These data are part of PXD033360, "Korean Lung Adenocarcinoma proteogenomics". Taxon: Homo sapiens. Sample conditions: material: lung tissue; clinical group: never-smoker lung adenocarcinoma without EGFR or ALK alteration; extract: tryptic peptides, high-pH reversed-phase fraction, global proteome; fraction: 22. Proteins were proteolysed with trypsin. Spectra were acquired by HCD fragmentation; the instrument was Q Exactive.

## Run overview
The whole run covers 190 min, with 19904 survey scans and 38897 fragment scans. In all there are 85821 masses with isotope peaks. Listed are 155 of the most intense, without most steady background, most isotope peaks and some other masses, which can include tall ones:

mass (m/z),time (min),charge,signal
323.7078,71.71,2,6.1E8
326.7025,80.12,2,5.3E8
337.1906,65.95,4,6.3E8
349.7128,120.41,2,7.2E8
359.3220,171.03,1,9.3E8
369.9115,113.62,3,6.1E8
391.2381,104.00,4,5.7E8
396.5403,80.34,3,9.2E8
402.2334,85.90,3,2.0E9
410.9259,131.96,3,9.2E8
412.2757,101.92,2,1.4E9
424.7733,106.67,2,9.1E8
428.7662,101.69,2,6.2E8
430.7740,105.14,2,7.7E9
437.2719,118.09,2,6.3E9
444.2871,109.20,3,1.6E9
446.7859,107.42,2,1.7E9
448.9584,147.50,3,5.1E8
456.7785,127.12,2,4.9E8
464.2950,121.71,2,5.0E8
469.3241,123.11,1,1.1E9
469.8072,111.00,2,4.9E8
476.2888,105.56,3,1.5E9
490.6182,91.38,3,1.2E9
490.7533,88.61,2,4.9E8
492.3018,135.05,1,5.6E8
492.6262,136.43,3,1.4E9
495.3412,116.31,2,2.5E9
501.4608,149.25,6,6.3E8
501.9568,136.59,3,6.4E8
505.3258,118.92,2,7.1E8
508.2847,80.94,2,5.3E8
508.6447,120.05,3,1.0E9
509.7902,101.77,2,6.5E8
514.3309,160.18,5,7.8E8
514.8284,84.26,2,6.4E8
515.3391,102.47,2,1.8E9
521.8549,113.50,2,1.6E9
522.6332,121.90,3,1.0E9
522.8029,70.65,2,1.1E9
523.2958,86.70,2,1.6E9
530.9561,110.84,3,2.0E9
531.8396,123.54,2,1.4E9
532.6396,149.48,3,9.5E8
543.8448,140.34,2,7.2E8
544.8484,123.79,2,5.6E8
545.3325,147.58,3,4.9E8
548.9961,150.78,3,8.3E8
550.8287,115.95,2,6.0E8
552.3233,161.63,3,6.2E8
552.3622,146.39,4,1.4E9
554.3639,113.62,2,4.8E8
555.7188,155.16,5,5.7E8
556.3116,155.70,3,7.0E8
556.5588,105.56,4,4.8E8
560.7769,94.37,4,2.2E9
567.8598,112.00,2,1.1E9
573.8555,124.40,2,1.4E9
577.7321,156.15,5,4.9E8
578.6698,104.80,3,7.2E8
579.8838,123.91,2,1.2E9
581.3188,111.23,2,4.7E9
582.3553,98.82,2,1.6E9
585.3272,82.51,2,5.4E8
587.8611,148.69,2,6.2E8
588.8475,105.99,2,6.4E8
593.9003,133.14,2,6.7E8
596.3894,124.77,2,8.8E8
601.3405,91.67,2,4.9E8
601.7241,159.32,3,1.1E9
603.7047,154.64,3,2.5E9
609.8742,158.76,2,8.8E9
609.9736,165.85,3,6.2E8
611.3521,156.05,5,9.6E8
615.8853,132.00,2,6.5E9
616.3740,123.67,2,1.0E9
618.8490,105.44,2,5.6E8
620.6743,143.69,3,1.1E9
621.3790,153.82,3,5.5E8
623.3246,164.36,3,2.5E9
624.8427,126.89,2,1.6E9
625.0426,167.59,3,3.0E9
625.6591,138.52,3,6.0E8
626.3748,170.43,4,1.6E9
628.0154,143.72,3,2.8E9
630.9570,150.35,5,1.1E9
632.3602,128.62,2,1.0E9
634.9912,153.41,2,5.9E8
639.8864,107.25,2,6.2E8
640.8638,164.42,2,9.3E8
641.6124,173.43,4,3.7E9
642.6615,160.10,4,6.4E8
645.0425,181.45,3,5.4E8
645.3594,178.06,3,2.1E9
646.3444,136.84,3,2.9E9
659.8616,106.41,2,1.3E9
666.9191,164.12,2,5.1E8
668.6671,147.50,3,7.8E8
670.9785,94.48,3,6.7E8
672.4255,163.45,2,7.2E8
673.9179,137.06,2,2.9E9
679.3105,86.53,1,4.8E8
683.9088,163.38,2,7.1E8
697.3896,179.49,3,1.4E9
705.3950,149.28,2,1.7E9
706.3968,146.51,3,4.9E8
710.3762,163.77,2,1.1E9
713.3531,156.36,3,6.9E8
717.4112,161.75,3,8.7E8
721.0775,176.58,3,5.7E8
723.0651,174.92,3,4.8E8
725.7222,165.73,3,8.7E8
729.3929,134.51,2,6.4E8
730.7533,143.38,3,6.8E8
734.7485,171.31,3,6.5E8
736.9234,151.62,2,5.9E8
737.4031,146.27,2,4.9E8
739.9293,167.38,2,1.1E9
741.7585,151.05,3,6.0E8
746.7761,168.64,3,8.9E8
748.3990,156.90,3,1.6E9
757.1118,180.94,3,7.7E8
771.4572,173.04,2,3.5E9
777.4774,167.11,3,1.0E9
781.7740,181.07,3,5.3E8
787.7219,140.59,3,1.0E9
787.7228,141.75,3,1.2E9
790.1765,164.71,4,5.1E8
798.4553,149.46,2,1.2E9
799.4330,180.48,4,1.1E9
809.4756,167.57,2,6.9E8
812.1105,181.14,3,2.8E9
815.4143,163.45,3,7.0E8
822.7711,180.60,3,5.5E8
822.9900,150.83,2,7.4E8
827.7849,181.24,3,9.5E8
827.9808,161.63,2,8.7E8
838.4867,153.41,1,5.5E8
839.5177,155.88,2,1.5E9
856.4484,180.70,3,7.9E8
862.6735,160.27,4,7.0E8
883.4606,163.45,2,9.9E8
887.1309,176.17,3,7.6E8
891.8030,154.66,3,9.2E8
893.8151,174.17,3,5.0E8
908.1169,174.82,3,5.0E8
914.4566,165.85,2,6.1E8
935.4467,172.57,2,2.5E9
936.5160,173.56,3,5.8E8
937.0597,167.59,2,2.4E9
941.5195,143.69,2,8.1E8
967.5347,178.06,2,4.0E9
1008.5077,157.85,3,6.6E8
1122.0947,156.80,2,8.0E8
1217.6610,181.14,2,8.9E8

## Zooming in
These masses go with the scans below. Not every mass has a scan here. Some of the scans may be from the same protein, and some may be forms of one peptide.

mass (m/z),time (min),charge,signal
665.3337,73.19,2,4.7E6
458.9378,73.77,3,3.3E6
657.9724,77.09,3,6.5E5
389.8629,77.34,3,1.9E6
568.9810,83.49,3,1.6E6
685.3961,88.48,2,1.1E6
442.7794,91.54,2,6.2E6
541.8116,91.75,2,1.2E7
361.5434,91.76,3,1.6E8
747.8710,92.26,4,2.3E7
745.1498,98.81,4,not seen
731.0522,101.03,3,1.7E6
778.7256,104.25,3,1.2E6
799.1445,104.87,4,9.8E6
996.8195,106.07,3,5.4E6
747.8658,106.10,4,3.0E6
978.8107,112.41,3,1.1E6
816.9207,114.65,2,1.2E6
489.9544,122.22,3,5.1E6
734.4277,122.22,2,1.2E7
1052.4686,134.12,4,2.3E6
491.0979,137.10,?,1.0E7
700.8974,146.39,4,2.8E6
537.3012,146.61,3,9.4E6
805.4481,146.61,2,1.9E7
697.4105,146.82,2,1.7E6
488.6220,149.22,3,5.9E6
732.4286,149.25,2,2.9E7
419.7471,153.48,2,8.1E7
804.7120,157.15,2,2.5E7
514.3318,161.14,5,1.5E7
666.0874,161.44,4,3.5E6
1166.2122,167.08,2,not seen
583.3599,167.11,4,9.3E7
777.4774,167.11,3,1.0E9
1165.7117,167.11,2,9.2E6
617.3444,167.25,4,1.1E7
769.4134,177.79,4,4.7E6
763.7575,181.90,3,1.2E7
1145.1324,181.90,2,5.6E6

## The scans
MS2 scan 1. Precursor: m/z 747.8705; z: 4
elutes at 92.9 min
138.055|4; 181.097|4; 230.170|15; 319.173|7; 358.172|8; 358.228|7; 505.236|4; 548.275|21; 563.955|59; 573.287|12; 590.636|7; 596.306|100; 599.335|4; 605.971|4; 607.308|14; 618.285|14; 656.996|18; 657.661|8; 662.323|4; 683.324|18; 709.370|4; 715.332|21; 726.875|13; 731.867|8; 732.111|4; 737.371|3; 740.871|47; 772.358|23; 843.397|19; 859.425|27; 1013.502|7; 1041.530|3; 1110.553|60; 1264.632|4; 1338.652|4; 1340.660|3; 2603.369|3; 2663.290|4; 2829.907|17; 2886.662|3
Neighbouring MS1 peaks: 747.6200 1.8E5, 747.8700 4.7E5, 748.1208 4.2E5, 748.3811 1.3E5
Candidate peptides: {"(+229.16)-QGPSGASGERGPP(+15.99)GPM(+15.99)GPPGLAGPP(+15.99)GESGR": "less likely, 30%", "(+229.16)-QGPSGASGERGPP(+15.99)GP(+15.99)MGPPGLAGPP(+15.99)GESGR": "less likely, 5%"}
Protein: Collagen alpha-1(I) chain (COL1A1, P02452), if the peptide is right
Marked peaks, assuming the first:
y12 1110.553
b14++ 740.871
y8 772.358
y7 715.332
y9 843.397
tag ion 230.170
b11++ 607.308
y6 618.285
b14-H2O++ 731.867
y7++ 358.172
y11 1013.502
y3 319.173
b1 358.228
b4 599.335
y5 505.236
y14 1264.632

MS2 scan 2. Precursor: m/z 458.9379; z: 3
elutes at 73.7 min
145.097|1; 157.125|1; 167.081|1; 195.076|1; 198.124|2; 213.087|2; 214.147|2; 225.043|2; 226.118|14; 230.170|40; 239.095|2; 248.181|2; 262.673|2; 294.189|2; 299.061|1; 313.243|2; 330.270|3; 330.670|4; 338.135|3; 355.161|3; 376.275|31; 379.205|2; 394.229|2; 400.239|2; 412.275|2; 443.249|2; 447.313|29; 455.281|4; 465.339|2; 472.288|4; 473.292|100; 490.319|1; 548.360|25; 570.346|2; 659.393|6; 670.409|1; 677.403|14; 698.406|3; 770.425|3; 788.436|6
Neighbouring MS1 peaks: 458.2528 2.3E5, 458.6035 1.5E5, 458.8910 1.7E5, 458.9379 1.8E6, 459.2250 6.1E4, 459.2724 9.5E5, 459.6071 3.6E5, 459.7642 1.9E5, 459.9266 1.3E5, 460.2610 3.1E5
Candidate peptides: {"K(+229.16)DPQETAK(+229.16)": "more likely than not, 70%", "(+229.16)-KDPQETAK(+229.16)": "less likely, 20%"}
Protein: Major vault protein (MVP, Q14764)
Marked peaks, assuming the first:
b2 473.292
tag ion 230.170
y1 376.275
y2 447.313
y3 548.360
internal-PQ 226.118
y4 677.403
y5-NH3 788.436
y4-H2O 659.393
b2-H2O 455.281
b4 698.406
a1 330.270
internal-PQE 355.161
y5-H2O++ 394.229
b3 570.346
internal-DP 213.087
y6-NH3++ 443.249
internal-PQ-CO 198.124
a4 670.409

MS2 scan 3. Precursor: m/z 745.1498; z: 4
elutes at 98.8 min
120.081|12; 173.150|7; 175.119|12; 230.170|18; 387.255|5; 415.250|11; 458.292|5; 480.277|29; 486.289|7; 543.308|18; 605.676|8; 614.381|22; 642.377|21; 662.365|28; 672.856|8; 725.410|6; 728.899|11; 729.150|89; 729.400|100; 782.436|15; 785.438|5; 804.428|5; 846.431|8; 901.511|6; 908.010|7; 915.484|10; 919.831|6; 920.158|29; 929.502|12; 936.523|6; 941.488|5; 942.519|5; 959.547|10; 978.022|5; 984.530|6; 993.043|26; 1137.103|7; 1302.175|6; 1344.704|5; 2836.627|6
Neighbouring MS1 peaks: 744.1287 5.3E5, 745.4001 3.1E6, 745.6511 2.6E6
Candidate peptides: {"(+229.16)-GQAGVM(+15.99)GFP(+15.99)GP(+15.99)K(+229.16)GAAGEP(+15.99)GK(+229.16)AGER": "about even, 40%"}
Protein: Collagen alpha-1(I) chain (COL1A1, P02452), if the peptide is right
Marked peaks:
precursor-CH4SO++++ M+1 729.400
precursor-CH4SO++++ 729.150
y7++ 480.277
y16+++ 662.365
y16++ 993.043
a5 614.381
b5 642.377
b4 543.308
tag ion 230.170
b7-CH4SO 782.436
y1 175.119
b8-CH4SO 929.502
imm F 120.081
b2 415.250
y7 959.547
b7 846.431
y12++ 672.856
y14+++ 605.676
b3 486.289
y14++ 908.010
y16-NH3++ 984.530
b6-CH4SO 725.410
y15++ 936.523
internal-P(+15.99)GK(+229.16)AGE 785.438
y12 1344.704
a3 458.292
a2 387.255
y7-NH3 942.519

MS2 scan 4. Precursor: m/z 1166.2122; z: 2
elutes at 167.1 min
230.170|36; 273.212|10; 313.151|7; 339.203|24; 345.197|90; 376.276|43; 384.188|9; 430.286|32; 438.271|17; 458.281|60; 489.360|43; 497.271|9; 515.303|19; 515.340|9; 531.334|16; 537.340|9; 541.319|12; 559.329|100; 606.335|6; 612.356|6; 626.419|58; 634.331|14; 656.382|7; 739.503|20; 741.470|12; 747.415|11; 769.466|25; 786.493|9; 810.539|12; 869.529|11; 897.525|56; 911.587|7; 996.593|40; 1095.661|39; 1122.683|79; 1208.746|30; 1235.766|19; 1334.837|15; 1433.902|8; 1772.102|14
Candidate peptides: {"(+229.16)-DITPLQVVLPNTALHLK(+229.16) selected as M+1": "almost certain, 99%"}
Protein: Major vault protein (MVP, Q14764)
Marked peaks:
b3 559.329
b1 345.197
y8 1122.683
b2 458.281
y3 626.419
b6 897.525
y2 489.360
y1 376.276
b7 996.593
b8 1095.661
tag ion 230.170
a2 430.286
b9 1208.746
b5 769.466
internal-PLQ 339.203
y4 739.503
y9 1235.766
internal-PLQV 438.271
a3 531.334
y10 1334.837
y14 1772.102
internal-PNTALH 634.331
b3-H2O 541.319
a5 741.470
y5 810.539
a6 869.529
internal-PNTAL 497.271
internal-PLQVV 537.340
internal-PNTA 384.188
y11 1433.902
y6 911.587
internal-PNT 313.151
b4 656.382

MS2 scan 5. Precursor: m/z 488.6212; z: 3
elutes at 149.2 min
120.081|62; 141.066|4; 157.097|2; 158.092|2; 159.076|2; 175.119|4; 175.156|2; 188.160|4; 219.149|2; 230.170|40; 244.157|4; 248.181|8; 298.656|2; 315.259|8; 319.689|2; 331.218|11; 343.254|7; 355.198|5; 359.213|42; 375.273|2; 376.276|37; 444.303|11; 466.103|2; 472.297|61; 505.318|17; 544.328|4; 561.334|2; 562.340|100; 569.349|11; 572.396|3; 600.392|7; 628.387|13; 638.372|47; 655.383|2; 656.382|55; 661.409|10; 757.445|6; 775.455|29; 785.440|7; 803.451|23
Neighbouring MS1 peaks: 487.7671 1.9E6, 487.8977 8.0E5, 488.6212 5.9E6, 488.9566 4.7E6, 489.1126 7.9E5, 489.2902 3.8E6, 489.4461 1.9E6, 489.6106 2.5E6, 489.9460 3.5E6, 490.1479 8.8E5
Candidate peptides: {"(+229.16)-ELPSFVGEK(+229.16)": "almost certain, 99%"}
Protein: Protein S100-A2 (S100A2, P29034)
Marked peaks:
y3 562.340
imm F 120.081
b2 472.297
b4 656.382
b4-H2O 638.372
b1 359.213
tag ion 230.170
y1 376.276
a5 775.455
b5 803.451
y2 505.318
a4 628.387
a2 444.303
a1 331.218
b3 569.349
y4 661.409
b5-H2O 785.440
y2-H2O++ 244.157
y3-H2O 544.328
internal-VG 157.097

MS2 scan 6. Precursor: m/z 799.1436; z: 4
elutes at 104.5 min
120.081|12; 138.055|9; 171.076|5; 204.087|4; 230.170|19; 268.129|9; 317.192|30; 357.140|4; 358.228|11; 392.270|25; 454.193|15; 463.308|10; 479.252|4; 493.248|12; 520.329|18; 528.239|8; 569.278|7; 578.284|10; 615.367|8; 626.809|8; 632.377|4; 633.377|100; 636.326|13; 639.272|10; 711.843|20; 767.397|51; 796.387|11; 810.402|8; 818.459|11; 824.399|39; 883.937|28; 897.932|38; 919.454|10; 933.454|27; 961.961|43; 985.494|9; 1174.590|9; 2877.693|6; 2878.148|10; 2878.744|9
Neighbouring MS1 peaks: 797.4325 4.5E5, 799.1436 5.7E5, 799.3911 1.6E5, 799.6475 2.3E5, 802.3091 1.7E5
Candidate peptides: none found

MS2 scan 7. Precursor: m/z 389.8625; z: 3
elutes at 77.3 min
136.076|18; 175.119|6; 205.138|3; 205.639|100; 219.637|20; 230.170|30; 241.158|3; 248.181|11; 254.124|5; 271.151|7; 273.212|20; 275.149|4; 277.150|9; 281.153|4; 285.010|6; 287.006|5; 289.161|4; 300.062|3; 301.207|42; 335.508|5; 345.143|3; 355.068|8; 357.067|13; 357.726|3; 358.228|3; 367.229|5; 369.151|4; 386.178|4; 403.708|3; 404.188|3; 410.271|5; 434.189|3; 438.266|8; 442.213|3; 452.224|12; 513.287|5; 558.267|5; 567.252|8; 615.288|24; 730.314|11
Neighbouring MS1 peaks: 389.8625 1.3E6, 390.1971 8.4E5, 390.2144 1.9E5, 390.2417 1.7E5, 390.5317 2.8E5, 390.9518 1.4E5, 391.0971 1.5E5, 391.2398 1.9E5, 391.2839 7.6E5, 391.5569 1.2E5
Candidate peptides: {"(+229.16)-AHDGGRYY": "almost certain, 98%"}
Protein: Collagen alpha-1(I) chain (COL1A1, P02452)
Marked peaks:
b1 301.207
tag ion 230.170
y5 615.288
a1 273.212
b2++ 219.637
imm Y 136.076
y6 730.314
b3++ 277.150
b2 438.266
internal-GGR 271.151
a2 410.271
y4 558.267
internal-DGGR 386.178
b6-NH3++ 403.708
y7++ 434.189
y2 345.143

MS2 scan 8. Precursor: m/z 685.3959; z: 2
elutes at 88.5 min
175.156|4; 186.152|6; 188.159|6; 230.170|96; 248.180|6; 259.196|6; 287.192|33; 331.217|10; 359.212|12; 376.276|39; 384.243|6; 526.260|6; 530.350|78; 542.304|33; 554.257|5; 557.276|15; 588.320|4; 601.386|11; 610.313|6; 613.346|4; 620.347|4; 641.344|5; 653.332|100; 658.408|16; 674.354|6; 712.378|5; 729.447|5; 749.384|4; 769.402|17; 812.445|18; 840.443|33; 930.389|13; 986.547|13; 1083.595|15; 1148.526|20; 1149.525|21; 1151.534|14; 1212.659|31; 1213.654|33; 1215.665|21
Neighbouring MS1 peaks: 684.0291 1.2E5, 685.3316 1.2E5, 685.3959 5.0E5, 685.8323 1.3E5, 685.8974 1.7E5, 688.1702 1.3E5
Candidate peptides: {"(+229.16)-GPP(+15.99)GSAGAPGK(+229.16)": "more likely than not, 70%"}
Protein: Collagen alpha-1(I) chain (COL1A1, P02452), if the peptide is right
Marked peaks:
tag ion 230.170
y3 530.350
y1 376.276
b1 287.192
b8 840.443
y10++ 542.304
a8 812.445
b7 769.402
y5 658.408
y10 1083.595
y9 986.547
y4 601.386
a1 259.196
b2 384.243
b5 641.344
y6 729.447
b6 712.378
a5 613.346

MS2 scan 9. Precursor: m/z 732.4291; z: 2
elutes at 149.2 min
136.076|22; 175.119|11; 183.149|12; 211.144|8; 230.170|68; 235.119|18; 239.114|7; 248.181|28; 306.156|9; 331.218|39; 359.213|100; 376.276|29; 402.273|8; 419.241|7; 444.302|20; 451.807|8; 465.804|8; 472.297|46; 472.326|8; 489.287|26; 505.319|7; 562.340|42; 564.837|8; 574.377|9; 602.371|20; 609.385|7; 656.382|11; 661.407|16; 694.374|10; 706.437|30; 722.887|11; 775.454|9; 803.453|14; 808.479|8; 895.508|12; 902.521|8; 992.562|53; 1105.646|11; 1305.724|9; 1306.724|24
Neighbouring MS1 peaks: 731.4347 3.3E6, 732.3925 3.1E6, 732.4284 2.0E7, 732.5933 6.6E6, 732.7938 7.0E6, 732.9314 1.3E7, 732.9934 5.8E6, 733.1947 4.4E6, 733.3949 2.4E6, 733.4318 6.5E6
The same neutral mass as scan 5, at another charge and at about the same time. Shared peaks include scan 5's b1, b2, b4, b5, y1, y2, y3 and y4.
Candidate peptides: {"(+229.16)-ELPSFVGEK(+229.16)": "almost certain, 99%"}
Protein: Protein S100-A2 (S100A2, P29034)
Marked peaks:
b1 359.213
tag ion 230.170
y7 992.562
b2 472.297
y3 562.340
a1 331.218
y1 376.276
a2 444.302
y4 661.407
b5 803.453
y6 895.508
internal-LP-CO 183.149
b4 656.382
y8 1105.646
a5 775.454
b6 902.521
y5 808.479
internal-LP 211.144
y2 505.319

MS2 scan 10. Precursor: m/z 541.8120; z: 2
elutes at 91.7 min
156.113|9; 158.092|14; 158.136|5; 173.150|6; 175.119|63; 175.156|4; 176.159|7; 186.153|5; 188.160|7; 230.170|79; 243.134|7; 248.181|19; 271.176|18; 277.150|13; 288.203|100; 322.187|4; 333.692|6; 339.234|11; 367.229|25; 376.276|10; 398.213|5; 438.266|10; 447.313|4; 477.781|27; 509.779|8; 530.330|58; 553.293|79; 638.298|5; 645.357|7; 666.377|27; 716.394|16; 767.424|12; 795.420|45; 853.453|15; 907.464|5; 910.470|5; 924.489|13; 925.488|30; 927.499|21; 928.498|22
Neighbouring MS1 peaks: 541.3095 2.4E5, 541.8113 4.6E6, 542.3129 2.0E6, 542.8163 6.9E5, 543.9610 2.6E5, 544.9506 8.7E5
Candidate peptides: {"(+229.16)-HADLEIR": "almost certain, 99%"}
Protein: Major vault protein (MVP, Q14764)
Marked peaks:
y2 288.203
tag ion 230.170
b3 553.293
y1 175.119
y4 530.330
b5 795.420
b4 666.377
b1 367.229
y2-NH3 271.176
y6 716.394
y1-NH3 158.092
a5 767.424
a1 339.234
b2 438.266
internal-LE 243.134
y5 645.357
b4++ 333.692
b5++ 398.213

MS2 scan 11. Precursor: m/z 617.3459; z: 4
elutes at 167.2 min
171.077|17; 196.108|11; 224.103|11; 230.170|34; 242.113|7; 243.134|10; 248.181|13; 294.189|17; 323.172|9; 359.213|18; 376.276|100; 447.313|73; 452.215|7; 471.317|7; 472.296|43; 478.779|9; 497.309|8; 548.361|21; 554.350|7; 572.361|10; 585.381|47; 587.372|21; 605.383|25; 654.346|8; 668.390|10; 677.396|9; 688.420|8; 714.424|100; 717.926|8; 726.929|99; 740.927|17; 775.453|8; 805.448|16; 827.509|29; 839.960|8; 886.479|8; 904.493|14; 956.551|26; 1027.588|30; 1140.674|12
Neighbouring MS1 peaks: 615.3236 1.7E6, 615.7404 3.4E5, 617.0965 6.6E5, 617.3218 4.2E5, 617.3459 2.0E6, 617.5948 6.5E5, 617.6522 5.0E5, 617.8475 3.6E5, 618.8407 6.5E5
Candidate peptides: {"(+229.16)-ELLELEALSM(+15.99)AVESTGTAK(+229.16)": "highly likely, 90%"}
Protein: Major vault protein (MVP, Q14764)
Marked peaks:
y1 376.276
b4 714.424
y2 447.313
b3 585.381
b2 472.296
tag ion 230.170
b7 1027.588
b5 827.509
b6 956.551
y4 605.383
y3 548.361
y4-H2O 587.372
b1 359.213
y4-H2O++ 294.189
y7-H2O 904.493
b8 1140.674
internal-LE 243.134
y5-H2O 688.420
y6-H2O 775.453

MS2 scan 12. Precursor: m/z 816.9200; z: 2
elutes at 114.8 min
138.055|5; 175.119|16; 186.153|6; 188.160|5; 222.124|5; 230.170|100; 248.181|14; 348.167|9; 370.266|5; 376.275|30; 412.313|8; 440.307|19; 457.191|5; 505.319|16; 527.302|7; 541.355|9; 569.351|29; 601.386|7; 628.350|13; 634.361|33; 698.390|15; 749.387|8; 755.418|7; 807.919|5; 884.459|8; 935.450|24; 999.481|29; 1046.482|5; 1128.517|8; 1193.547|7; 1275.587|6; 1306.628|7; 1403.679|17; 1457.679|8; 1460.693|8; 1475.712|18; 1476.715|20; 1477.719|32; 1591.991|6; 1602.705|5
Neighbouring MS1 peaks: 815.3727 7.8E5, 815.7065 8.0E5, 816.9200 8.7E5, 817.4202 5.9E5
Candidate peptides: {"(+229.16)-PLEEGEDEEK(+229.16)": "almost certain, 99%"}
Protein: Major vault protein (MVP, Q14764)
Marked peaks:
tag ion 230.170
y3 634.361
y1 376.275
b7 999.481
b3 569.351
y6 935.450
b2 440.307
y2 505.319
b4 698.390
a3 541.355
y4 749.387
a2 412.313
b8 1128.517
b6 884.459
y9 1306.628
b5 755.418
y8 1193.547
y7-H2O 1046.482
precursor-H2O++ 807.919

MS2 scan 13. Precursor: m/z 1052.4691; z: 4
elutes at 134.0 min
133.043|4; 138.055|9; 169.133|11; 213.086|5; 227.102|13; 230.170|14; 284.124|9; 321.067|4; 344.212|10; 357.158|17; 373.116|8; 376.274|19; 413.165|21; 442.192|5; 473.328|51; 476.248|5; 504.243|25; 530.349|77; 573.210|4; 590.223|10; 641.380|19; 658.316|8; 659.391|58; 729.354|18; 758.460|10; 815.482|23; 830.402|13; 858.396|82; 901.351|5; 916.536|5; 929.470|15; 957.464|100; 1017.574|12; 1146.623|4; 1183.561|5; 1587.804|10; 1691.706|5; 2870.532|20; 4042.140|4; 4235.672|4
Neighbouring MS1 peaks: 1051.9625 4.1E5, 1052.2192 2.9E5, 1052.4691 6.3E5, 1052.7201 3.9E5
Candidate peptides: {"(+229.16)-NC(+57.02)PGAEVPEGEC(+57.02)C(+57.02)PVC(+57.02)PDGSESPTDQETTGVEGPK(+229.16) selected as M+2": "almost certain, 99%"}
Protein: Collagen alpha-1(I) chain (COL1A1, P02452)
Marked peaks:
b7 957.464
b6 858.396
y3 530.349
y4 659.391
y2 473.328
b2 504.243
y6 815.482
internal-PEGE 413.165
y4-H2O 641.380
y1 376.274
b5 729.354
internal-C(+57.02)PV 357.158
a7 929.470
tag ion 230.170
a6 830.402
internal-PE 227.102
y8 1017.574
b1 344.212
y13 1587.804
y5 758.460
internal-PEG 284.124
b4 658.316
internal-C(+57.02)PD 373.116
y7 916.536
a2 476.248
b9 1183.561
internal-PD 213.086
internal-PTDQ 442.192
imm C(cam) 133.043
internal-C(+57.02)C(+57.02) 321.067
y9 1146.623
internal-PDGSES 573.210

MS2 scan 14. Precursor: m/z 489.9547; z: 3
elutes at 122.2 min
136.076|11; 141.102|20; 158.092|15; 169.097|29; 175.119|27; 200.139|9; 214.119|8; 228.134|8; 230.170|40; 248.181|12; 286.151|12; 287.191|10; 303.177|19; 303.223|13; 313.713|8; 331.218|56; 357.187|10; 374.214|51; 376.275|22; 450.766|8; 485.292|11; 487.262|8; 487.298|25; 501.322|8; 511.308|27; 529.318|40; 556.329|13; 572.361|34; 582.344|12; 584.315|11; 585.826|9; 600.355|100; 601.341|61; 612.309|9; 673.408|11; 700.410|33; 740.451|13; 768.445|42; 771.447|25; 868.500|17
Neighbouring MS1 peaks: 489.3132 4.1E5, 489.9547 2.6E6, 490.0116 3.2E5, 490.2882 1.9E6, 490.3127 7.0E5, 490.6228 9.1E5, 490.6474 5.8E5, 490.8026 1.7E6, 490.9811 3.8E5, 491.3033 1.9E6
Candidate peptides: {"(+229.16)-TPTAPAVNLAGAR": "almost certain, 99%"}
Protein: Serine/arginine repetitive matrix protein 2 (SRRM2, Q9UQ35)
Marked peaks:
b4 600.355
y6 601.341
b1 331.218
y4 374.214
b6 768.445
b3 529.318
tag ion 230.170
a4 572.361
y7 700.410
internal-AP 169.097
y1 175.119
b3-H2O 511.308
y8 771.447
y5 487.298
internal-AP-CO 141.102
y3 303.177
y9 868.500
y1-NH3 158.092
a1 303.223
a6 740.451
b4-H2O 582.344
y3-NH3 286.151
y6-NH3 584.315
y4-NH3 357.187
internal-NL-CO 200.139
a3 501.322
internal-NL 228.134
internal-VN 214.119

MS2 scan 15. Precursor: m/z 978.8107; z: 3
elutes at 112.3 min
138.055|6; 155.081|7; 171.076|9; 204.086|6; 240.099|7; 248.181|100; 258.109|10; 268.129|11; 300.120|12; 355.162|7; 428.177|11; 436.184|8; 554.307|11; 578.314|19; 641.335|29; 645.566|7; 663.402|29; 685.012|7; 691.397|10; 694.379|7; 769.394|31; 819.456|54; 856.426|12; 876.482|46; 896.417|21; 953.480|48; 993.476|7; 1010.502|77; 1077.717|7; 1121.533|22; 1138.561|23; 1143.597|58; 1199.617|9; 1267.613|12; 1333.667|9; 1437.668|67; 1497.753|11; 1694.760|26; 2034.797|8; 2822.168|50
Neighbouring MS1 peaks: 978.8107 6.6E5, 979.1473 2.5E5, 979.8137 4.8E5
Candidate peptides: {"(+229.16)-GFSGLQGPP(+15.99)GPP(+15.99)GSP(+15.99)GEQGPSGASGPAGPR": "more likely than not, 70%"}
Protein: Collagen alpha-1(I) chain (COL1A1, P02452), if the peptide is right
Marked peaks:
y12 1010.502
y16 1437.668
b10 1143.597
b6 819.456
y11 953.480
b7 876.482
y9 769.394
a5 663.402
y7 641.335
y19 1694.760
y13 1138.561
y13-NH3 1121.533
y20++ 896.417
b4 578.314
internal-P(+15.99)GE 300.120
y10 856.426
y14 1267.613
internal-P(+15.99)GEQ 428.177
internal-GPP(+15.99) 268.129
y6 554.307
b14 1497.753
b5 691.397
internal-EQ 258.109
internal-P(+15.99)G 171.076
y12-NH3 993.476
internal-PP(+15.99)GS 355.162
internal-GP 155.081
internal-EQ-H2O 240.099

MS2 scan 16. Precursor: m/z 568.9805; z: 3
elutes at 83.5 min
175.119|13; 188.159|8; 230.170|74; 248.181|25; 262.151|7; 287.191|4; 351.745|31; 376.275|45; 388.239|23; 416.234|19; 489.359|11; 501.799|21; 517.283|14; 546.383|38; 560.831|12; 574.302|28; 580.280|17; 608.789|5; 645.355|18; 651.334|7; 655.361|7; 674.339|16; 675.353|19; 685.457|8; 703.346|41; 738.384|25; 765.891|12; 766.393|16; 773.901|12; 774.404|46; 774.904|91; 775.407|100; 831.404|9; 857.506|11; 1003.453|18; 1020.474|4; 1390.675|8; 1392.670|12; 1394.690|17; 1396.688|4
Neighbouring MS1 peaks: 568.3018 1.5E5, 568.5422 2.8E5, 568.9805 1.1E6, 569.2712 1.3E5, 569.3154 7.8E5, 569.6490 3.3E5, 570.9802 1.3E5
Candidate peptides: {"(+229.16)-GETGEQGDRGIK(+229.16)": "almost certain, 99%"}
Protein: Collagen alpha-1(I) chain (COL1A1, P02452)
Marked peaks:
tag ion 230.170
y1 376.275
b5 703.346
y3 546.383
y4++ 351.745
b4 574.302
a2 388.239
y7++ 501.799
a5 675.353
b2 416.234
y10++ 645.355
b8 1003.453
b9++ 580.280
b3 517.283
y2 489.359
y6-NH3 857.506
b6 831.404
y4-NH3 685.457
b10++ 608.789
b1 287.191

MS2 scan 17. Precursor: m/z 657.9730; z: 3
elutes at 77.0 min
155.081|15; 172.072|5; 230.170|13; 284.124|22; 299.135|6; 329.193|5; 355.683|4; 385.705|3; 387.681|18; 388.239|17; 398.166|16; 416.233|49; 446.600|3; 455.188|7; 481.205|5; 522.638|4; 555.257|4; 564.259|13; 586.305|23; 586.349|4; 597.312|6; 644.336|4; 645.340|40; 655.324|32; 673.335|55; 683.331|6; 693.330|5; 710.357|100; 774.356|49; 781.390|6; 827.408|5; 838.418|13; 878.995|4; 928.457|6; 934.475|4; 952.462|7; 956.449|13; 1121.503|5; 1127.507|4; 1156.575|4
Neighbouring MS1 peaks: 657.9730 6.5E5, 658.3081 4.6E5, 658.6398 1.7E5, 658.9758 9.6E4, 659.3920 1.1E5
Candidate peptides: {"(+229.16)-GEP(+15.99)GSPGENGAP(+15.99)GQM(+15.99)GPR": "about even, 40%"}
Protein: Collagen alpha-1(I) chain (COL1A1, P02452), if the peptide is right
Marked peaks:
y7-CH4SO 710.357
b5 673.335
b2 416.233
y7 774.356
a5 645.340
b5-H2O 655.324
b4 586.305
internal-PGE 284.124
y7++ 387.681
a2 388.239
internal-PGEN 398.166
internal-PG 155.081
tag ion 230.170
b8 956.449
y9-CH4SO 838.418
y10-CH4SO 952.462
internal-PGENG 455.188
internal-P(+15.99)GQ 299.135
y6-CH4SO 597.312
y8-CH4SO 781.390
a8 928.457
y3 329.193
internal-NG 172.072
b7 827.408
b10 1127.507
y7-CH4SO++ 355.683

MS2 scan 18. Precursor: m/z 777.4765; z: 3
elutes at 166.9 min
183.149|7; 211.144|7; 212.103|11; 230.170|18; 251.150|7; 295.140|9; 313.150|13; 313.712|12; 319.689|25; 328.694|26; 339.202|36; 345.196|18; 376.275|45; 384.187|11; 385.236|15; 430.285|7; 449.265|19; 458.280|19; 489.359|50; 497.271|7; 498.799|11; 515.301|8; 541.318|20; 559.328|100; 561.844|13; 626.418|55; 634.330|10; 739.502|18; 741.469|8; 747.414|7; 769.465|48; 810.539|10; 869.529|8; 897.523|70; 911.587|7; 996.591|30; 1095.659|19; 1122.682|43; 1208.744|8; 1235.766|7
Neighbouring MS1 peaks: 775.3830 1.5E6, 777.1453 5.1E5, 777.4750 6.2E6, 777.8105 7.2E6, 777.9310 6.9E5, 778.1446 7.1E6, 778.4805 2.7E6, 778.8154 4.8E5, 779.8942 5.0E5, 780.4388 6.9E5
Candidate peptides: {"(+229.16)-DITPLQVVLPNTALHLK(+229.16)": "almost certain, 99%"}
Protein: Major vault protein (MVP, Q14764)
Marked peaks:
b3 559.328
b6 897.523
y3 626.418
y2 489.359
b5 769.465
y1 376.275
y8 1122.682
internal-PLQ 339.202
b7 996.591
b3-H2O 541.318
b8 1095.659
b2 458.280
b1 345.196
y4 739.502
tag ion 230.170
y8++ 561.844
internal-PNT 313.150
y3++ 313.712
internal-PN 212.103
internal-PNTA 384.187
internal-PNTALH 634.330
y5 810.539
internal-PNT-H2O 295.140
b9 1208.744
a6 869.529
a5 741.469
y6 911.587
internal-LH 251.150
internal-PL-CO 183.149
internal-PL 211.144
internal-PNTAL 497.271
y9 1235.766
a2 430.285

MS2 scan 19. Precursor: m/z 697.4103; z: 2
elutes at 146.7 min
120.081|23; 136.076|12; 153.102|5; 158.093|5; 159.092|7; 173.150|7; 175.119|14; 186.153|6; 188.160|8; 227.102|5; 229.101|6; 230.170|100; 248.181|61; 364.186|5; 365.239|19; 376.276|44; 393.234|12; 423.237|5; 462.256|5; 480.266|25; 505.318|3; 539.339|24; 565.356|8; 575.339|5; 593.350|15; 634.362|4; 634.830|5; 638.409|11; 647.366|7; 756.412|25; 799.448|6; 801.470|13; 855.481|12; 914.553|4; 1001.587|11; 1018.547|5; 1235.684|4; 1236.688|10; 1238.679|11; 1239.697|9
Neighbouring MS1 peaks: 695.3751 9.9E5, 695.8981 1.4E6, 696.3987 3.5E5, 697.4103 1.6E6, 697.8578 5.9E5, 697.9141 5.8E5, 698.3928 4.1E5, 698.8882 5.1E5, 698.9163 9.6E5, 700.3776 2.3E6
Candidate peptides: {"(+229.16)-YSIYVYK(+229.16)": "almost certain, 99%"}
Protein: Histone H2B type 1-J (H2BC11, P06899) (or a close relative)
Marked peaks:
tag ion 230.170
y1 376.276
b4 756.412
b2 480.266
y2 539.339
a1 365.239
b3 593.350
y4 801.470
b5 855.481
imm Y 136.076
b1 393.234
y6 1001.587
y3 638.409
a3 565.356
b6 1018.547
internal-SIY 364.186
b3-H2O 575.339
b2-H2O 462.256
y5 914.553

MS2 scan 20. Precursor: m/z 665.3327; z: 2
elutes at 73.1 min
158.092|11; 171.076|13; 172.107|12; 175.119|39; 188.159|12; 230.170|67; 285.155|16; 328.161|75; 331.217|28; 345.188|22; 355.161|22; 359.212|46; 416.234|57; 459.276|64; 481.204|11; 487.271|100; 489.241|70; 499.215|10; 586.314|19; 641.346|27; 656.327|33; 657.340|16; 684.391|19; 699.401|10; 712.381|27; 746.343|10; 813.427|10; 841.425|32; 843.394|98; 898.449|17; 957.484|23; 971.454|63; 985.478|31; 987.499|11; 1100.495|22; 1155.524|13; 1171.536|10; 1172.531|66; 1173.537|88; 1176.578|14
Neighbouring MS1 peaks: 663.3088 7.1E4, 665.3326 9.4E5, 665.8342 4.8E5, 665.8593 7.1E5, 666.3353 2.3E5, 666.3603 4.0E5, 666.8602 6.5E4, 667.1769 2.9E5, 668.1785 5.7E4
Candidate peptides: {"(+229.16)-EGAPGAEGSP(+15.99)GR": "more likely than not, 75%"}
Protein: Collagen alpha-1(I) chain (COL1A1, P02452), if the peptide is right
Marked peaks:
b3 487.271
y9 843.394
y3-NH3 328.161
y5 489.241
tag ion 230.170
a3 459.276
y11 971.454
b2 416.234
b1 359.212
y1 175.119
precursor-H2O++ 656.327
b7 841.425
b9 985.478
a1 331.217
b6 712.381
b5 641.346
a9 957.484
internal-PGAE 355.161
y3 345.188
a6 684.391
b8 898.449
internal-P(+15.99)G 171.076
y1-NH3 158.092
internal-PGAEGS 499.215
y8 746.343
a7 813.427

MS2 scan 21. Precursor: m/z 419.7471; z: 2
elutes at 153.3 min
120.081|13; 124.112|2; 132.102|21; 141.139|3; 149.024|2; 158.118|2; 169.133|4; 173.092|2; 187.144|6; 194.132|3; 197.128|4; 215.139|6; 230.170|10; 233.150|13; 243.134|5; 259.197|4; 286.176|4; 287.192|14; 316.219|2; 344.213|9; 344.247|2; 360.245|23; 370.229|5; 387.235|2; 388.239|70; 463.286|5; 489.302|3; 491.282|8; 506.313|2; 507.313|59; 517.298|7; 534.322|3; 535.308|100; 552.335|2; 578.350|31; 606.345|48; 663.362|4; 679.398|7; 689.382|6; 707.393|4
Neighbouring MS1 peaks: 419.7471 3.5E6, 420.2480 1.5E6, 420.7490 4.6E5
Candidate peptides: no reliable match

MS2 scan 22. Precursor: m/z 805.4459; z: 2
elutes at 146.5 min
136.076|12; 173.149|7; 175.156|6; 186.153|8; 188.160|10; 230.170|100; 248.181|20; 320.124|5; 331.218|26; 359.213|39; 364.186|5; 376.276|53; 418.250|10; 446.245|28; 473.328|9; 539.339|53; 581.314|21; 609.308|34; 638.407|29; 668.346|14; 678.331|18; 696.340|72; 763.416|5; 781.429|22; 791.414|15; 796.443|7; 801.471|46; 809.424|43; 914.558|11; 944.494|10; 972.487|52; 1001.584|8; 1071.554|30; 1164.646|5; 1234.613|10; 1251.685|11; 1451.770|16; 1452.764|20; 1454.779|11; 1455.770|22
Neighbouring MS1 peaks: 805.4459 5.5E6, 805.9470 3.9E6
Compared with scan 19, the neutral mass is about 216.07 Da heavier. The peaks in common include scan 19's y1, y2, y3, y4, y5 and y6. Moved by the same mass: scan 19's b1 to 609.308 (b3 here), b2 to 696.340 (b4 here), b3 to 809.424 (b5 here), b4 to 972.487 (b6 here), b5 to 1071.554 (b7 here).
Candidate peptides: {"(+229.16)-ESYSIYVYK(+229.16)": "almost certain, 99%"}
Protein: Histone H2B type 1-J (H2BC11, P06899) (or a close relative)
Marked peaks:
tag ion 230.170
b4 696.340
y1 376.276
y2 539.339
b6 972.487
y4 801.471
b5 809.424
b1 359.213
b3 609.308
b7 1071.554
y3 638.407
b2 446.245
a1 331.218
a5 781.429
a3 581.314
b4-H2O 678.331
b5-H2O 791.414
a4 668.346
imm Y 136.076
y8 1251.685
y5 914.558
a6 944.494
a2 418.250
b8 1234.613
y6 1001.584
precursor-H2O++ 796.443
y7 1164.646
internal-YSI 364.186

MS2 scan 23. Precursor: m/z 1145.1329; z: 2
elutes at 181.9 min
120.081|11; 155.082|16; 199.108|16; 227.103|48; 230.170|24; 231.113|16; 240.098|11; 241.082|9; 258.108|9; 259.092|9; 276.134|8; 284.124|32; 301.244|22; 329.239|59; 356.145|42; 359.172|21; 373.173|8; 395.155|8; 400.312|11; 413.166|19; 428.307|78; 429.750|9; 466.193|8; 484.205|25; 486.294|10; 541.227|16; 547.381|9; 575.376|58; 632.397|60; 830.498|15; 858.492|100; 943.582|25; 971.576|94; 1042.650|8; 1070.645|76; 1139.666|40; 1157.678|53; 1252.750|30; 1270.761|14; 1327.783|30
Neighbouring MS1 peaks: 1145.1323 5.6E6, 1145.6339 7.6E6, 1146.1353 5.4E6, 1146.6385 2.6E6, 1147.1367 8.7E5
Candidate peptides: {"(+229.16)-VVFGPELVSLGPEEQFTVL": "almost certain, 99%"}
Protein: Major vault protein (MVP, Q14764)
Marked peaks:
b6 858.492
b7 971.576
b2 428.307
b8 1070.645
b4 632.397
b1 329.239
b3 575.376
b9 1157.678
internal-PE 227.103
internal-PEE 356.145
b9-H2O 1139.666
internal-GPE 284.124
b10-H2O 1252.750
b11 1327.783
internal-PEEQ 484.205
a7 943.582
tag ion 230.170
a1 301.244
internal-GPEE 413.166
internal-PE-CO 199.108
internal-GP 155.082
a6 830.498
b10 1270.761
imm F 120.081
internal-EQ-H2O 240.098
a2 400.312
internal-EQ 258.108
a3 547.381
internal-EE 259.092
internal-EE-H2O 241.082
internal-QF 276.134
a8 1042.650

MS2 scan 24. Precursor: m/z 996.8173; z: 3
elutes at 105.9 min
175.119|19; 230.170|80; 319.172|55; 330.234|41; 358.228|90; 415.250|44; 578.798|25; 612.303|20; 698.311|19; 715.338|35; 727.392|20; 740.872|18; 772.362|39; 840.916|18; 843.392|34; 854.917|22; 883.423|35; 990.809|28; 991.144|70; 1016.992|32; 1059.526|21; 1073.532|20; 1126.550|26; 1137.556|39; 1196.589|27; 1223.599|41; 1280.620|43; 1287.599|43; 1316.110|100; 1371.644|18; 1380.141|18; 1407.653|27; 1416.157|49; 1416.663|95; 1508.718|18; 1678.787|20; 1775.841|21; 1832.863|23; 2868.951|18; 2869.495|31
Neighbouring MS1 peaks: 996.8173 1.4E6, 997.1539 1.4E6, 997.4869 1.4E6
Candidate peptides: {"(+229.16)-QGPSGASGERGPP(+15.99)GPMGPP(+15.99)GLAGPP(+15.99)GESGR": "more likely than not, 65%"}
Protein: Collagen alpha-1(I) chain (COL1A1, P02452), if the peptide is right
Marked peaks:
y29++ 1316.110
b1 358.228
tag ion 230.170
precursor-NH3+++ 991.144
y3 319.172
b2 415.250
y28++ 1287.599
y14 1280.620
y13 1223.599
a1 330.234
y8 772.362
b23++ 1137.556
b17++ 883.423
y7 715.338
y9 843.392
b20++ 1016.992
precursor-H2O+++ 990.809
b11-NH3 1196.589
b29++ 1407.653
y12 1126.550
b10++ 578.798
y20 1832.863
b16++ 854.917
y19 1775.841
y18 1678.787
y13++ 612.303
b6 727.392
b21++ 1073.532
y1 175.119
y7-NH3 698.311
b14++ 740.872
y16 1508.718

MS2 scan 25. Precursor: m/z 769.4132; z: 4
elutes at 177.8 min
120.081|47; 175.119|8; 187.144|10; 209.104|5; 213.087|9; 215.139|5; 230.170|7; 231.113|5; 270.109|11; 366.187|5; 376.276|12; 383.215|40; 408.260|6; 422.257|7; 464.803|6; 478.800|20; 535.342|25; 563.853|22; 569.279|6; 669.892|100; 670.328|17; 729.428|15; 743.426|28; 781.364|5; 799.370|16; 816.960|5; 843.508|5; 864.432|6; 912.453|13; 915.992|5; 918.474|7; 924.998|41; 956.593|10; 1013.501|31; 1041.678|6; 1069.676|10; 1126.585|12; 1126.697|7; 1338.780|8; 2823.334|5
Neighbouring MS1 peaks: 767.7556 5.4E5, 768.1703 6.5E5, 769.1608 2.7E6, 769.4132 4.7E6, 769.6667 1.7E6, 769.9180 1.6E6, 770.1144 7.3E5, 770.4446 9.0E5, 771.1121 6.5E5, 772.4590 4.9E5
Candidate peptides: {"(+229.16)-RALC(+57.02)LLLGPDFFTDVITIETADHAR selected as M+1": "almost certain, 99%"}
Protein: Major vault protein (MVP, Q14764)
Marked peaks:
b10++ 669.892
imm F 120.081
b14++ 924.998
y3 383.215
y9 1013.501
b11++ 743.426
b7++ 535.342
b8++ 563.853
b6++ 478.800
y6 670.328
y7 799.370
y8 912.453
y10 1126.585
internal-GPD 270.109
internal-IT-CO 187.144
b7 1069.676
b6 956.593
internal-PD 213.087
b10 1338.780
y1 175.119
tag ion 230.170
b8 1126.697
b5++ 422.257
y5 569.279
a7 1041.678
y7-H2O 781.364
y3-NH3 366.187
b5 843.508
internal-IT 215.139
b12++ 816.960
internal-HA 209.104
b14-H2O++ 915.992

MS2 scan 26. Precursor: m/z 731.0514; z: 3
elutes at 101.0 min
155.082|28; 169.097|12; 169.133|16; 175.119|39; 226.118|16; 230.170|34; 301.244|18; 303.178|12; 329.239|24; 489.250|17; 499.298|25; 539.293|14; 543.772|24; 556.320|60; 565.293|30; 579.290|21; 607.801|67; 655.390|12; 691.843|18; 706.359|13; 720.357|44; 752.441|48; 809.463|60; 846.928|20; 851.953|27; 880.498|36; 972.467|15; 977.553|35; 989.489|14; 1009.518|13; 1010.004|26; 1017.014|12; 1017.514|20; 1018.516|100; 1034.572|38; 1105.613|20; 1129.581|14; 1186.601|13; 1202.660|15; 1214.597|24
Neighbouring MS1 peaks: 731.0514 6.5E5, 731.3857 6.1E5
Candidate peptides: {"(+229.16)-SGDRGETGPAGPAGPVGPVGAR": "almost certain, 99%"}
Protein: Collagen alpha-1(I) chain (COL1A1, P02452)
Marked peaks:
b11++ 607.801
y9 809.463
y6 556.320
y8 752.441
b14++ 720.357
y1 175.119
y12 1034.572
y10 880.498
y11 977.553
tag ion 230.170
internal-GP 155.082
y19++ 851.953
y5 499.298
b9++ 543.772
b11 1214.597
b10++ 579.290
y13 1105.613
b17++ 846.928
b13++ 691.843
b3 489.250
internal-GPA 226.118
b8-NH3 972.467
y14 1202.660
b8 989.489
y6-NH3 539.293
a11 1186.601
y3 303.178
y7 655.390
internal-PA 169.097

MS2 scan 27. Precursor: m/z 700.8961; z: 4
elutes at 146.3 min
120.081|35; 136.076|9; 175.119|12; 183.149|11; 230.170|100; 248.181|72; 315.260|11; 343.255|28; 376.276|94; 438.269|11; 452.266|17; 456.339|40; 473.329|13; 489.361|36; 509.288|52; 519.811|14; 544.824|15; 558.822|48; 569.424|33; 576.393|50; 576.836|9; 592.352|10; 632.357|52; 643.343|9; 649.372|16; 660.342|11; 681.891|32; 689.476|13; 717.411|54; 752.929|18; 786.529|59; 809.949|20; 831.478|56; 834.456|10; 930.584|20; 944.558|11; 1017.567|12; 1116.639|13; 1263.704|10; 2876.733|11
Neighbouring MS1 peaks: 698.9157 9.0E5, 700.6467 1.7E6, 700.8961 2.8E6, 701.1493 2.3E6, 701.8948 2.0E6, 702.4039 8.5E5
Candidate peptides: {"(+229.16)-RFIQENVFVAANHNGSPLSIK(+229.16) selected as M+1": "more likely than not, 65%", "(+229.16)-RFIQENVFVAANHN(+0.98)GSPLSIK(+229.16)": "less likely, 30%"}
Protein: Uridine 5'-monophosphate synthase (UMPS, P11172)
Marked peaks, assuming the first:
tag ion 230.170
y1 376.276
y5 786.529
b10++ 717.411
b8++ 632.357
b6++ 509.288
y3 576.393
b7++ 558.822
y2 489.361
imm F 120.081
b9++ 681.891
b12++ 809.949
y7 930.584
b11++ 752.929
b5++ 452.266
y4 689.476
b7 1116.639
b6 1017.567
b8 1263.704

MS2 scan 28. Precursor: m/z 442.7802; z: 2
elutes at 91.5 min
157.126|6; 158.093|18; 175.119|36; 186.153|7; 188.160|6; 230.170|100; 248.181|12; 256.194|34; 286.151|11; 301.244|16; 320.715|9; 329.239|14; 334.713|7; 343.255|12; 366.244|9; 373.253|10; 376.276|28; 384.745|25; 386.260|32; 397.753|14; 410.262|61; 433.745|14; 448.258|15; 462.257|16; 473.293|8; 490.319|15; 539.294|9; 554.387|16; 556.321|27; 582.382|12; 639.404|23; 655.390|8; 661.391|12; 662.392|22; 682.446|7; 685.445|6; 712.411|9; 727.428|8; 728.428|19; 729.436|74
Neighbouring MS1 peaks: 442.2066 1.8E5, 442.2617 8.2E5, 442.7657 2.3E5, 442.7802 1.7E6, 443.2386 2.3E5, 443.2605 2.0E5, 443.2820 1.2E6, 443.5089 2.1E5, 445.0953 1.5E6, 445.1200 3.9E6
Candidate peptides: {"(+229.16)-VGPVGAR": "almost certain, 99%"}
Protein: Collagen alpha-1(I) chain (COL1A1, P02452) (or a close relative)
Marked peaks:
tag ion 230.170
y1 175.119
b2 386.260
y6 556.321
b5 639.404
y1-NH3 158.093
a1 301.244
a4 554.387
b1 329.239
b4 582.382
y3-NH3 286.151
y6-NH3 539.294

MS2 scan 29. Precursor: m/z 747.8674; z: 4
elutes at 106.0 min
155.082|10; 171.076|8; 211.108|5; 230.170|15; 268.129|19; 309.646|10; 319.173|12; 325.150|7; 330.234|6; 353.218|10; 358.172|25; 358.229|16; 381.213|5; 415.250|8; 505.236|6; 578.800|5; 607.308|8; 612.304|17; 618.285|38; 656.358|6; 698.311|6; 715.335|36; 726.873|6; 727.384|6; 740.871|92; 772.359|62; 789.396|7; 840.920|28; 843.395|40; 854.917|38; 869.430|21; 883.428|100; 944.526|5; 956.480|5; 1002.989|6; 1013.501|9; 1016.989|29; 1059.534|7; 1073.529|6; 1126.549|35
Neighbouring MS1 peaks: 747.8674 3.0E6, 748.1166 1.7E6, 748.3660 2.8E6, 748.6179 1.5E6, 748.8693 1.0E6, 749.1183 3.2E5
Candidate peptides: {"(+229.16)-QGPSGASGERGPP(+15.99)GPMGPP(+15.99)GLAGPP(+15.99)GESGR": "more likely than not, 65%"}
Protein: Collagen alpha-1(I) chain (COL1A1, P02452), if the peptide is right
Marked peaks:
b17++ 883.428
b14++ 740.871
y8 772.359
y9 843.395
b16++ 854.917
y6 618.285
y7 715.335
y12 1126.549
b20++ 1016.989
y7++ 358.172
internal-GPP(+15.99) 268.129
y13++ 612.304
b1 358.229
tag ion 230.170
y3 319.173
y6++ 309.646
internal-GP 155.082
y11 1013.501
b2 415.250
b11++ 607.308
internal-P(+15.99)G 171.076
b15++ 789.396
internal-GPP(+15.99)G 325.150
a1 330.234
b21++ 1073.529
b5 656.358
y7-NH3 698.311
y5 505.236
internal-PP(+15.99) 211.108
y10 956.480
b10++ 578.800
internal-PP(+15.99)GL 381.213

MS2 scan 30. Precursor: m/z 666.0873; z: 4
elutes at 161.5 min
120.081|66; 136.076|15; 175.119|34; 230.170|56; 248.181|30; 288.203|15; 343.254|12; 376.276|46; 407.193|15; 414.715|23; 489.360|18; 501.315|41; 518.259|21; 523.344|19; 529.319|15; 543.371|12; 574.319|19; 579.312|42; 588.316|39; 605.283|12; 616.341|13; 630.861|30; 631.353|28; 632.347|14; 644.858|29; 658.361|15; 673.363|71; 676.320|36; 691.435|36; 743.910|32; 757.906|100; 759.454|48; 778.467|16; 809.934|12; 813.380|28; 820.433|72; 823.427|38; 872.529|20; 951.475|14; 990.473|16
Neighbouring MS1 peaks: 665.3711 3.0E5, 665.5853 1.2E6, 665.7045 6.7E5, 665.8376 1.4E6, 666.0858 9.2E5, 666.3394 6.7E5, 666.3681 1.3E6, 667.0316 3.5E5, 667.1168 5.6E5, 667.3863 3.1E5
Candidate peptides: {"(+229.16)-LADELHMPSLPEM(+15.99)MFGDNVLR selected as M+1": "about even, 45%", "(+229.16)-LADELHM(+15.99)PSLPEMMFGDNVLR selected as M+1": "less likely, 35%"}
Protein: TIP41-like protein (TIPRL, O75663), if the peptide is right
Marked peaks, assuming the first:
y7 820.433
y6 673.363
imm F 120.081
tag ion 230.170
y4 501.315
y1 175.119
y2 288.203
b3 529.319
b4 658.361
y8 951.475
y5 616.341
b1 343.254

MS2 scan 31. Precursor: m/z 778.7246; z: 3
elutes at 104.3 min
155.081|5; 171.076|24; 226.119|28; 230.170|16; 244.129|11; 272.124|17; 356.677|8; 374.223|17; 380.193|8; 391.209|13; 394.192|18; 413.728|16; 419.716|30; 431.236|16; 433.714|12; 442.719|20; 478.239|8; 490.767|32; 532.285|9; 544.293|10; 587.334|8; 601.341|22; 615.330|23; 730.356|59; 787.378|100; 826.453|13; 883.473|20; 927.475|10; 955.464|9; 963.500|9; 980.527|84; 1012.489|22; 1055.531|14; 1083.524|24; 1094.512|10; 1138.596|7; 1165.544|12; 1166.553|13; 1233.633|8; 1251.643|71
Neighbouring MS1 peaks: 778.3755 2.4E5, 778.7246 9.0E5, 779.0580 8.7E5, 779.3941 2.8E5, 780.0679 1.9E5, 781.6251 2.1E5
Candidate peptides: {"(+229.16)-GSP(+15.99)GADGPAGAP(+15.99)GTPGPQGIAGQR": "more likely than not, 75%"}
Protein: Collagen alpha-1(I) chain (COL1A1, P02452), if the peptide is right
Marked peaks:
b7 787.378
y10 980.527
y13 1251.643
b6 730.356
y10++ 490.767
internal-PQ 226.119
b11 1083.524
internal-P(+15.99)G 171.076
b5 615.330
b10 1012.489
y6 601.341
y9 883.473
b2 374.223
internal-P(+15.99)GT 272.124
y8++ 413.728
y4 431.236
tag ion 230.170
a11 1055.531
y8 826.453
b4 544.293
a9 927.475
y10-NH3 963.500
y11-H2O++ 532.285
b9 955.464
y13-H2O 1233.633
internal-PGPQ 380.193
a5 587.334
y12 1138.596
internal-GP 155.081

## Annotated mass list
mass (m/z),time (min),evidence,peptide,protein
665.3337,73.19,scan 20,(+229.16)-EGAPGAEGSP(+15.99)GR (uncertain),"COL1A1, if the peptide is right"
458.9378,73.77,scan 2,K(+229.16)DPQETAK(+229.16) (site uncertain),MVP
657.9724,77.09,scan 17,(+229.16)-GEP(+15.99)GSPGENGAP(+15.99)GQM(+15.99)GPR (only a guess),"COL1A1, if the peptide is right"
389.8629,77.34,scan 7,(+229.16)-AHDGGRYY,COL1A1
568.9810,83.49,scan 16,(+229.16)-GETGEQGDRGIK(+229.16),COL1A1
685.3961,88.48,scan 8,(+229.16)-GPP(+15.99)GSAGAPGK(+229.16) (uncertain),"COL1A1, if the peptide is right"
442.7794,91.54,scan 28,(+229.16)-VGPVGAR,COL1A1 (or a close relative)
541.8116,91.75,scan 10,(+229.16)-HADLEIR,MVP
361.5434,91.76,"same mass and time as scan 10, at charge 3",(+229.16)-HADLEIR,MVP
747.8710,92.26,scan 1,(+229.16)-QGPSGASGERGPP(+15.99)GPM(+15.99)GPPGLAGPP(+15.99)GESGR (only a guess),"COL1A1, if the peptide is right"
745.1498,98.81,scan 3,(+229.16)-GQAGVM(+15.99)GFP(+15.99)GP(+15.99)K(+229.16)GAAGEP(+15.99)GK(+229.16)AGER (only a guess),"COL1A1, if the peptide is right"
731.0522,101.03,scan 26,(+229.16)-SGDRGETGPAGPAGPVGPVGAR,COL1A1
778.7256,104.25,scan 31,(+229.16)-GSP(+15.99)GADGPAGAP(+15.99)GTPGPQGIAGQR (uncertain),"COL1A1, if the peptide is right"
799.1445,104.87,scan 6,unlabelled,-
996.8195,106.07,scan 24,(+229.16)-QGPSGASGERGPP(+15.99)GPMGPP(+15.99)GLAGPP(+15.99)GESGR (uncertain),"COL1A1, if the peptide is right"
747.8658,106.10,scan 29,(+229.16)-QGPSGASGERGPP(+15.99)GPMGPP(+15.99)GLAGPP(+15.99)GESGR (uncertain),"COL1A1, if the peptide is right"
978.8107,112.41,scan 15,(+229.16)-GFSGLQGPP(+15.99)GPP(+15.99)GSP(+15.99)GEQGPSGASGPAGPR (uncertain),"COL1A1, if the peptide is right"
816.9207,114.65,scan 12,(+229.16)-PLEEGEDEEK(+229.16),MVP
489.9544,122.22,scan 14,(+229.16)-TPTAPAVNLAGAR,SRRM2
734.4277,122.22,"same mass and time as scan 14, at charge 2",(+229.16)-TPTAPAVNLAGAR,SRRM2
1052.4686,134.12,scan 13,(+229.16)-NC(+57.02)PGAEVPEGEC(+57.02)C(+57.02)PVC(+57.02)PDGSESPTDQETTGVEGPK(+229.16) selected as M+2,COL1A1
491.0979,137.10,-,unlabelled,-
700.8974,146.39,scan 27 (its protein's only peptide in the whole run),(+229.16)-RFIQENVFVAANHNGSPLSIK(+229.16) selected as M+1 (uncertain),UMPS (rests on one peptide)
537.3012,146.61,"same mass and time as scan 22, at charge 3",(+229.16)-ESYSIYVYK(+229.16),H2BC11 (or a close relative)
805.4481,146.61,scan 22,(+229.16)-ESYSIYVYK(+229.16),H2BC11 (or a close relative)
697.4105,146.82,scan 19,(+229.16)-YSIYVYK(+229.16),H2BC11 (or a close relative)
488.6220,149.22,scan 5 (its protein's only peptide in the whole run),(+229.16)-ELPSFVGEK(+229.16),S100A2 (rests on one peptide)
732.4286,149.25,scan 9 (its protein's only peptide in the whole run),(+229.16)-ELPSFVGEK(+229.16),S100A2 (rests on one peptide)
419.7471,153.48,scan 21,unlabelled,-
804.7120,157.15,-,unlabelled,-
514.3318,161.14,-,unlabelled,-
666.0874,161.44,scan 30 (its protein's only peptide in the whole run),(+229.16)-LADELHMPSLPEM(+15.99)MFGDNVLR selected as M+1 (only a guess),"TIPRL, if the peptide is right (rests on one peptide)"
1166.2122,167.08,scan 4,(+229.16)-DITPLQVVLPNTALHLK(+229.16) selected as M+1,MVP
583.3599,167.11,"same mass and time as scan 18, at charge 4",(+229.16)-DITPLQVVLPNTALHLK(+229.16),MVP
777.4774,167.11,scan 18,(+229.16)-DITPLQVVLPNTALHLK(+229.16),MVP
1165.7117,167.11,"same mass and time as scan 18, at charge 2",(+229.16)-DITPLQVVLPNTALHLK(+229.16),MVP
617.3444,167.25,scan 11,(+229.16)-ELLELEALSM(+15.99)AVESTGTAK(+229.16),MVP
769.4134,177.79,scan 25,(+229.16)-RALC(+57.02)LLLGPDFFTDVITIETADHAR selected as M+1,MVP
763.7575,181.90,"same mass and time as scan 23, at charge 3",(+229.16)-VVFGPELVSLGPEEQFTVL,MVP
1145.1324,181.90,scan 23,(+229.16)-VVFGPELVSLGPEEQFTVL,MVP

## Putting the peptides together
- Scans 2, 4, 10, 11, 12, 18, 23 and 25: 7 peptides of Major vault protein (MVP, Q14764). These scans cover residues 85-91, 108-124, 339-348, 480-498, 512-536, 553-560 and 705-723 of its 893 residues.
- Scans 7, 13, 16, 26 and 28: 5 peptides of Collagen alpha-1(I) chain (COL1A1, P02452). These scans cover residues 80-114, 1063-1084, 1097-1108 and 1209-1216 of its 1464 residues. 1 of the peptides could also come from a close relative. Scans 1, 3, 8, 15, 17, 20, 24, 29 and 31 may belong here too.
- Scans 19 and 22: 2 peptides of Histone H2B type 1-J (H2BC11, P06899). These scans cover residues 36-44 of its 126 residues. Each could also come from a close relative.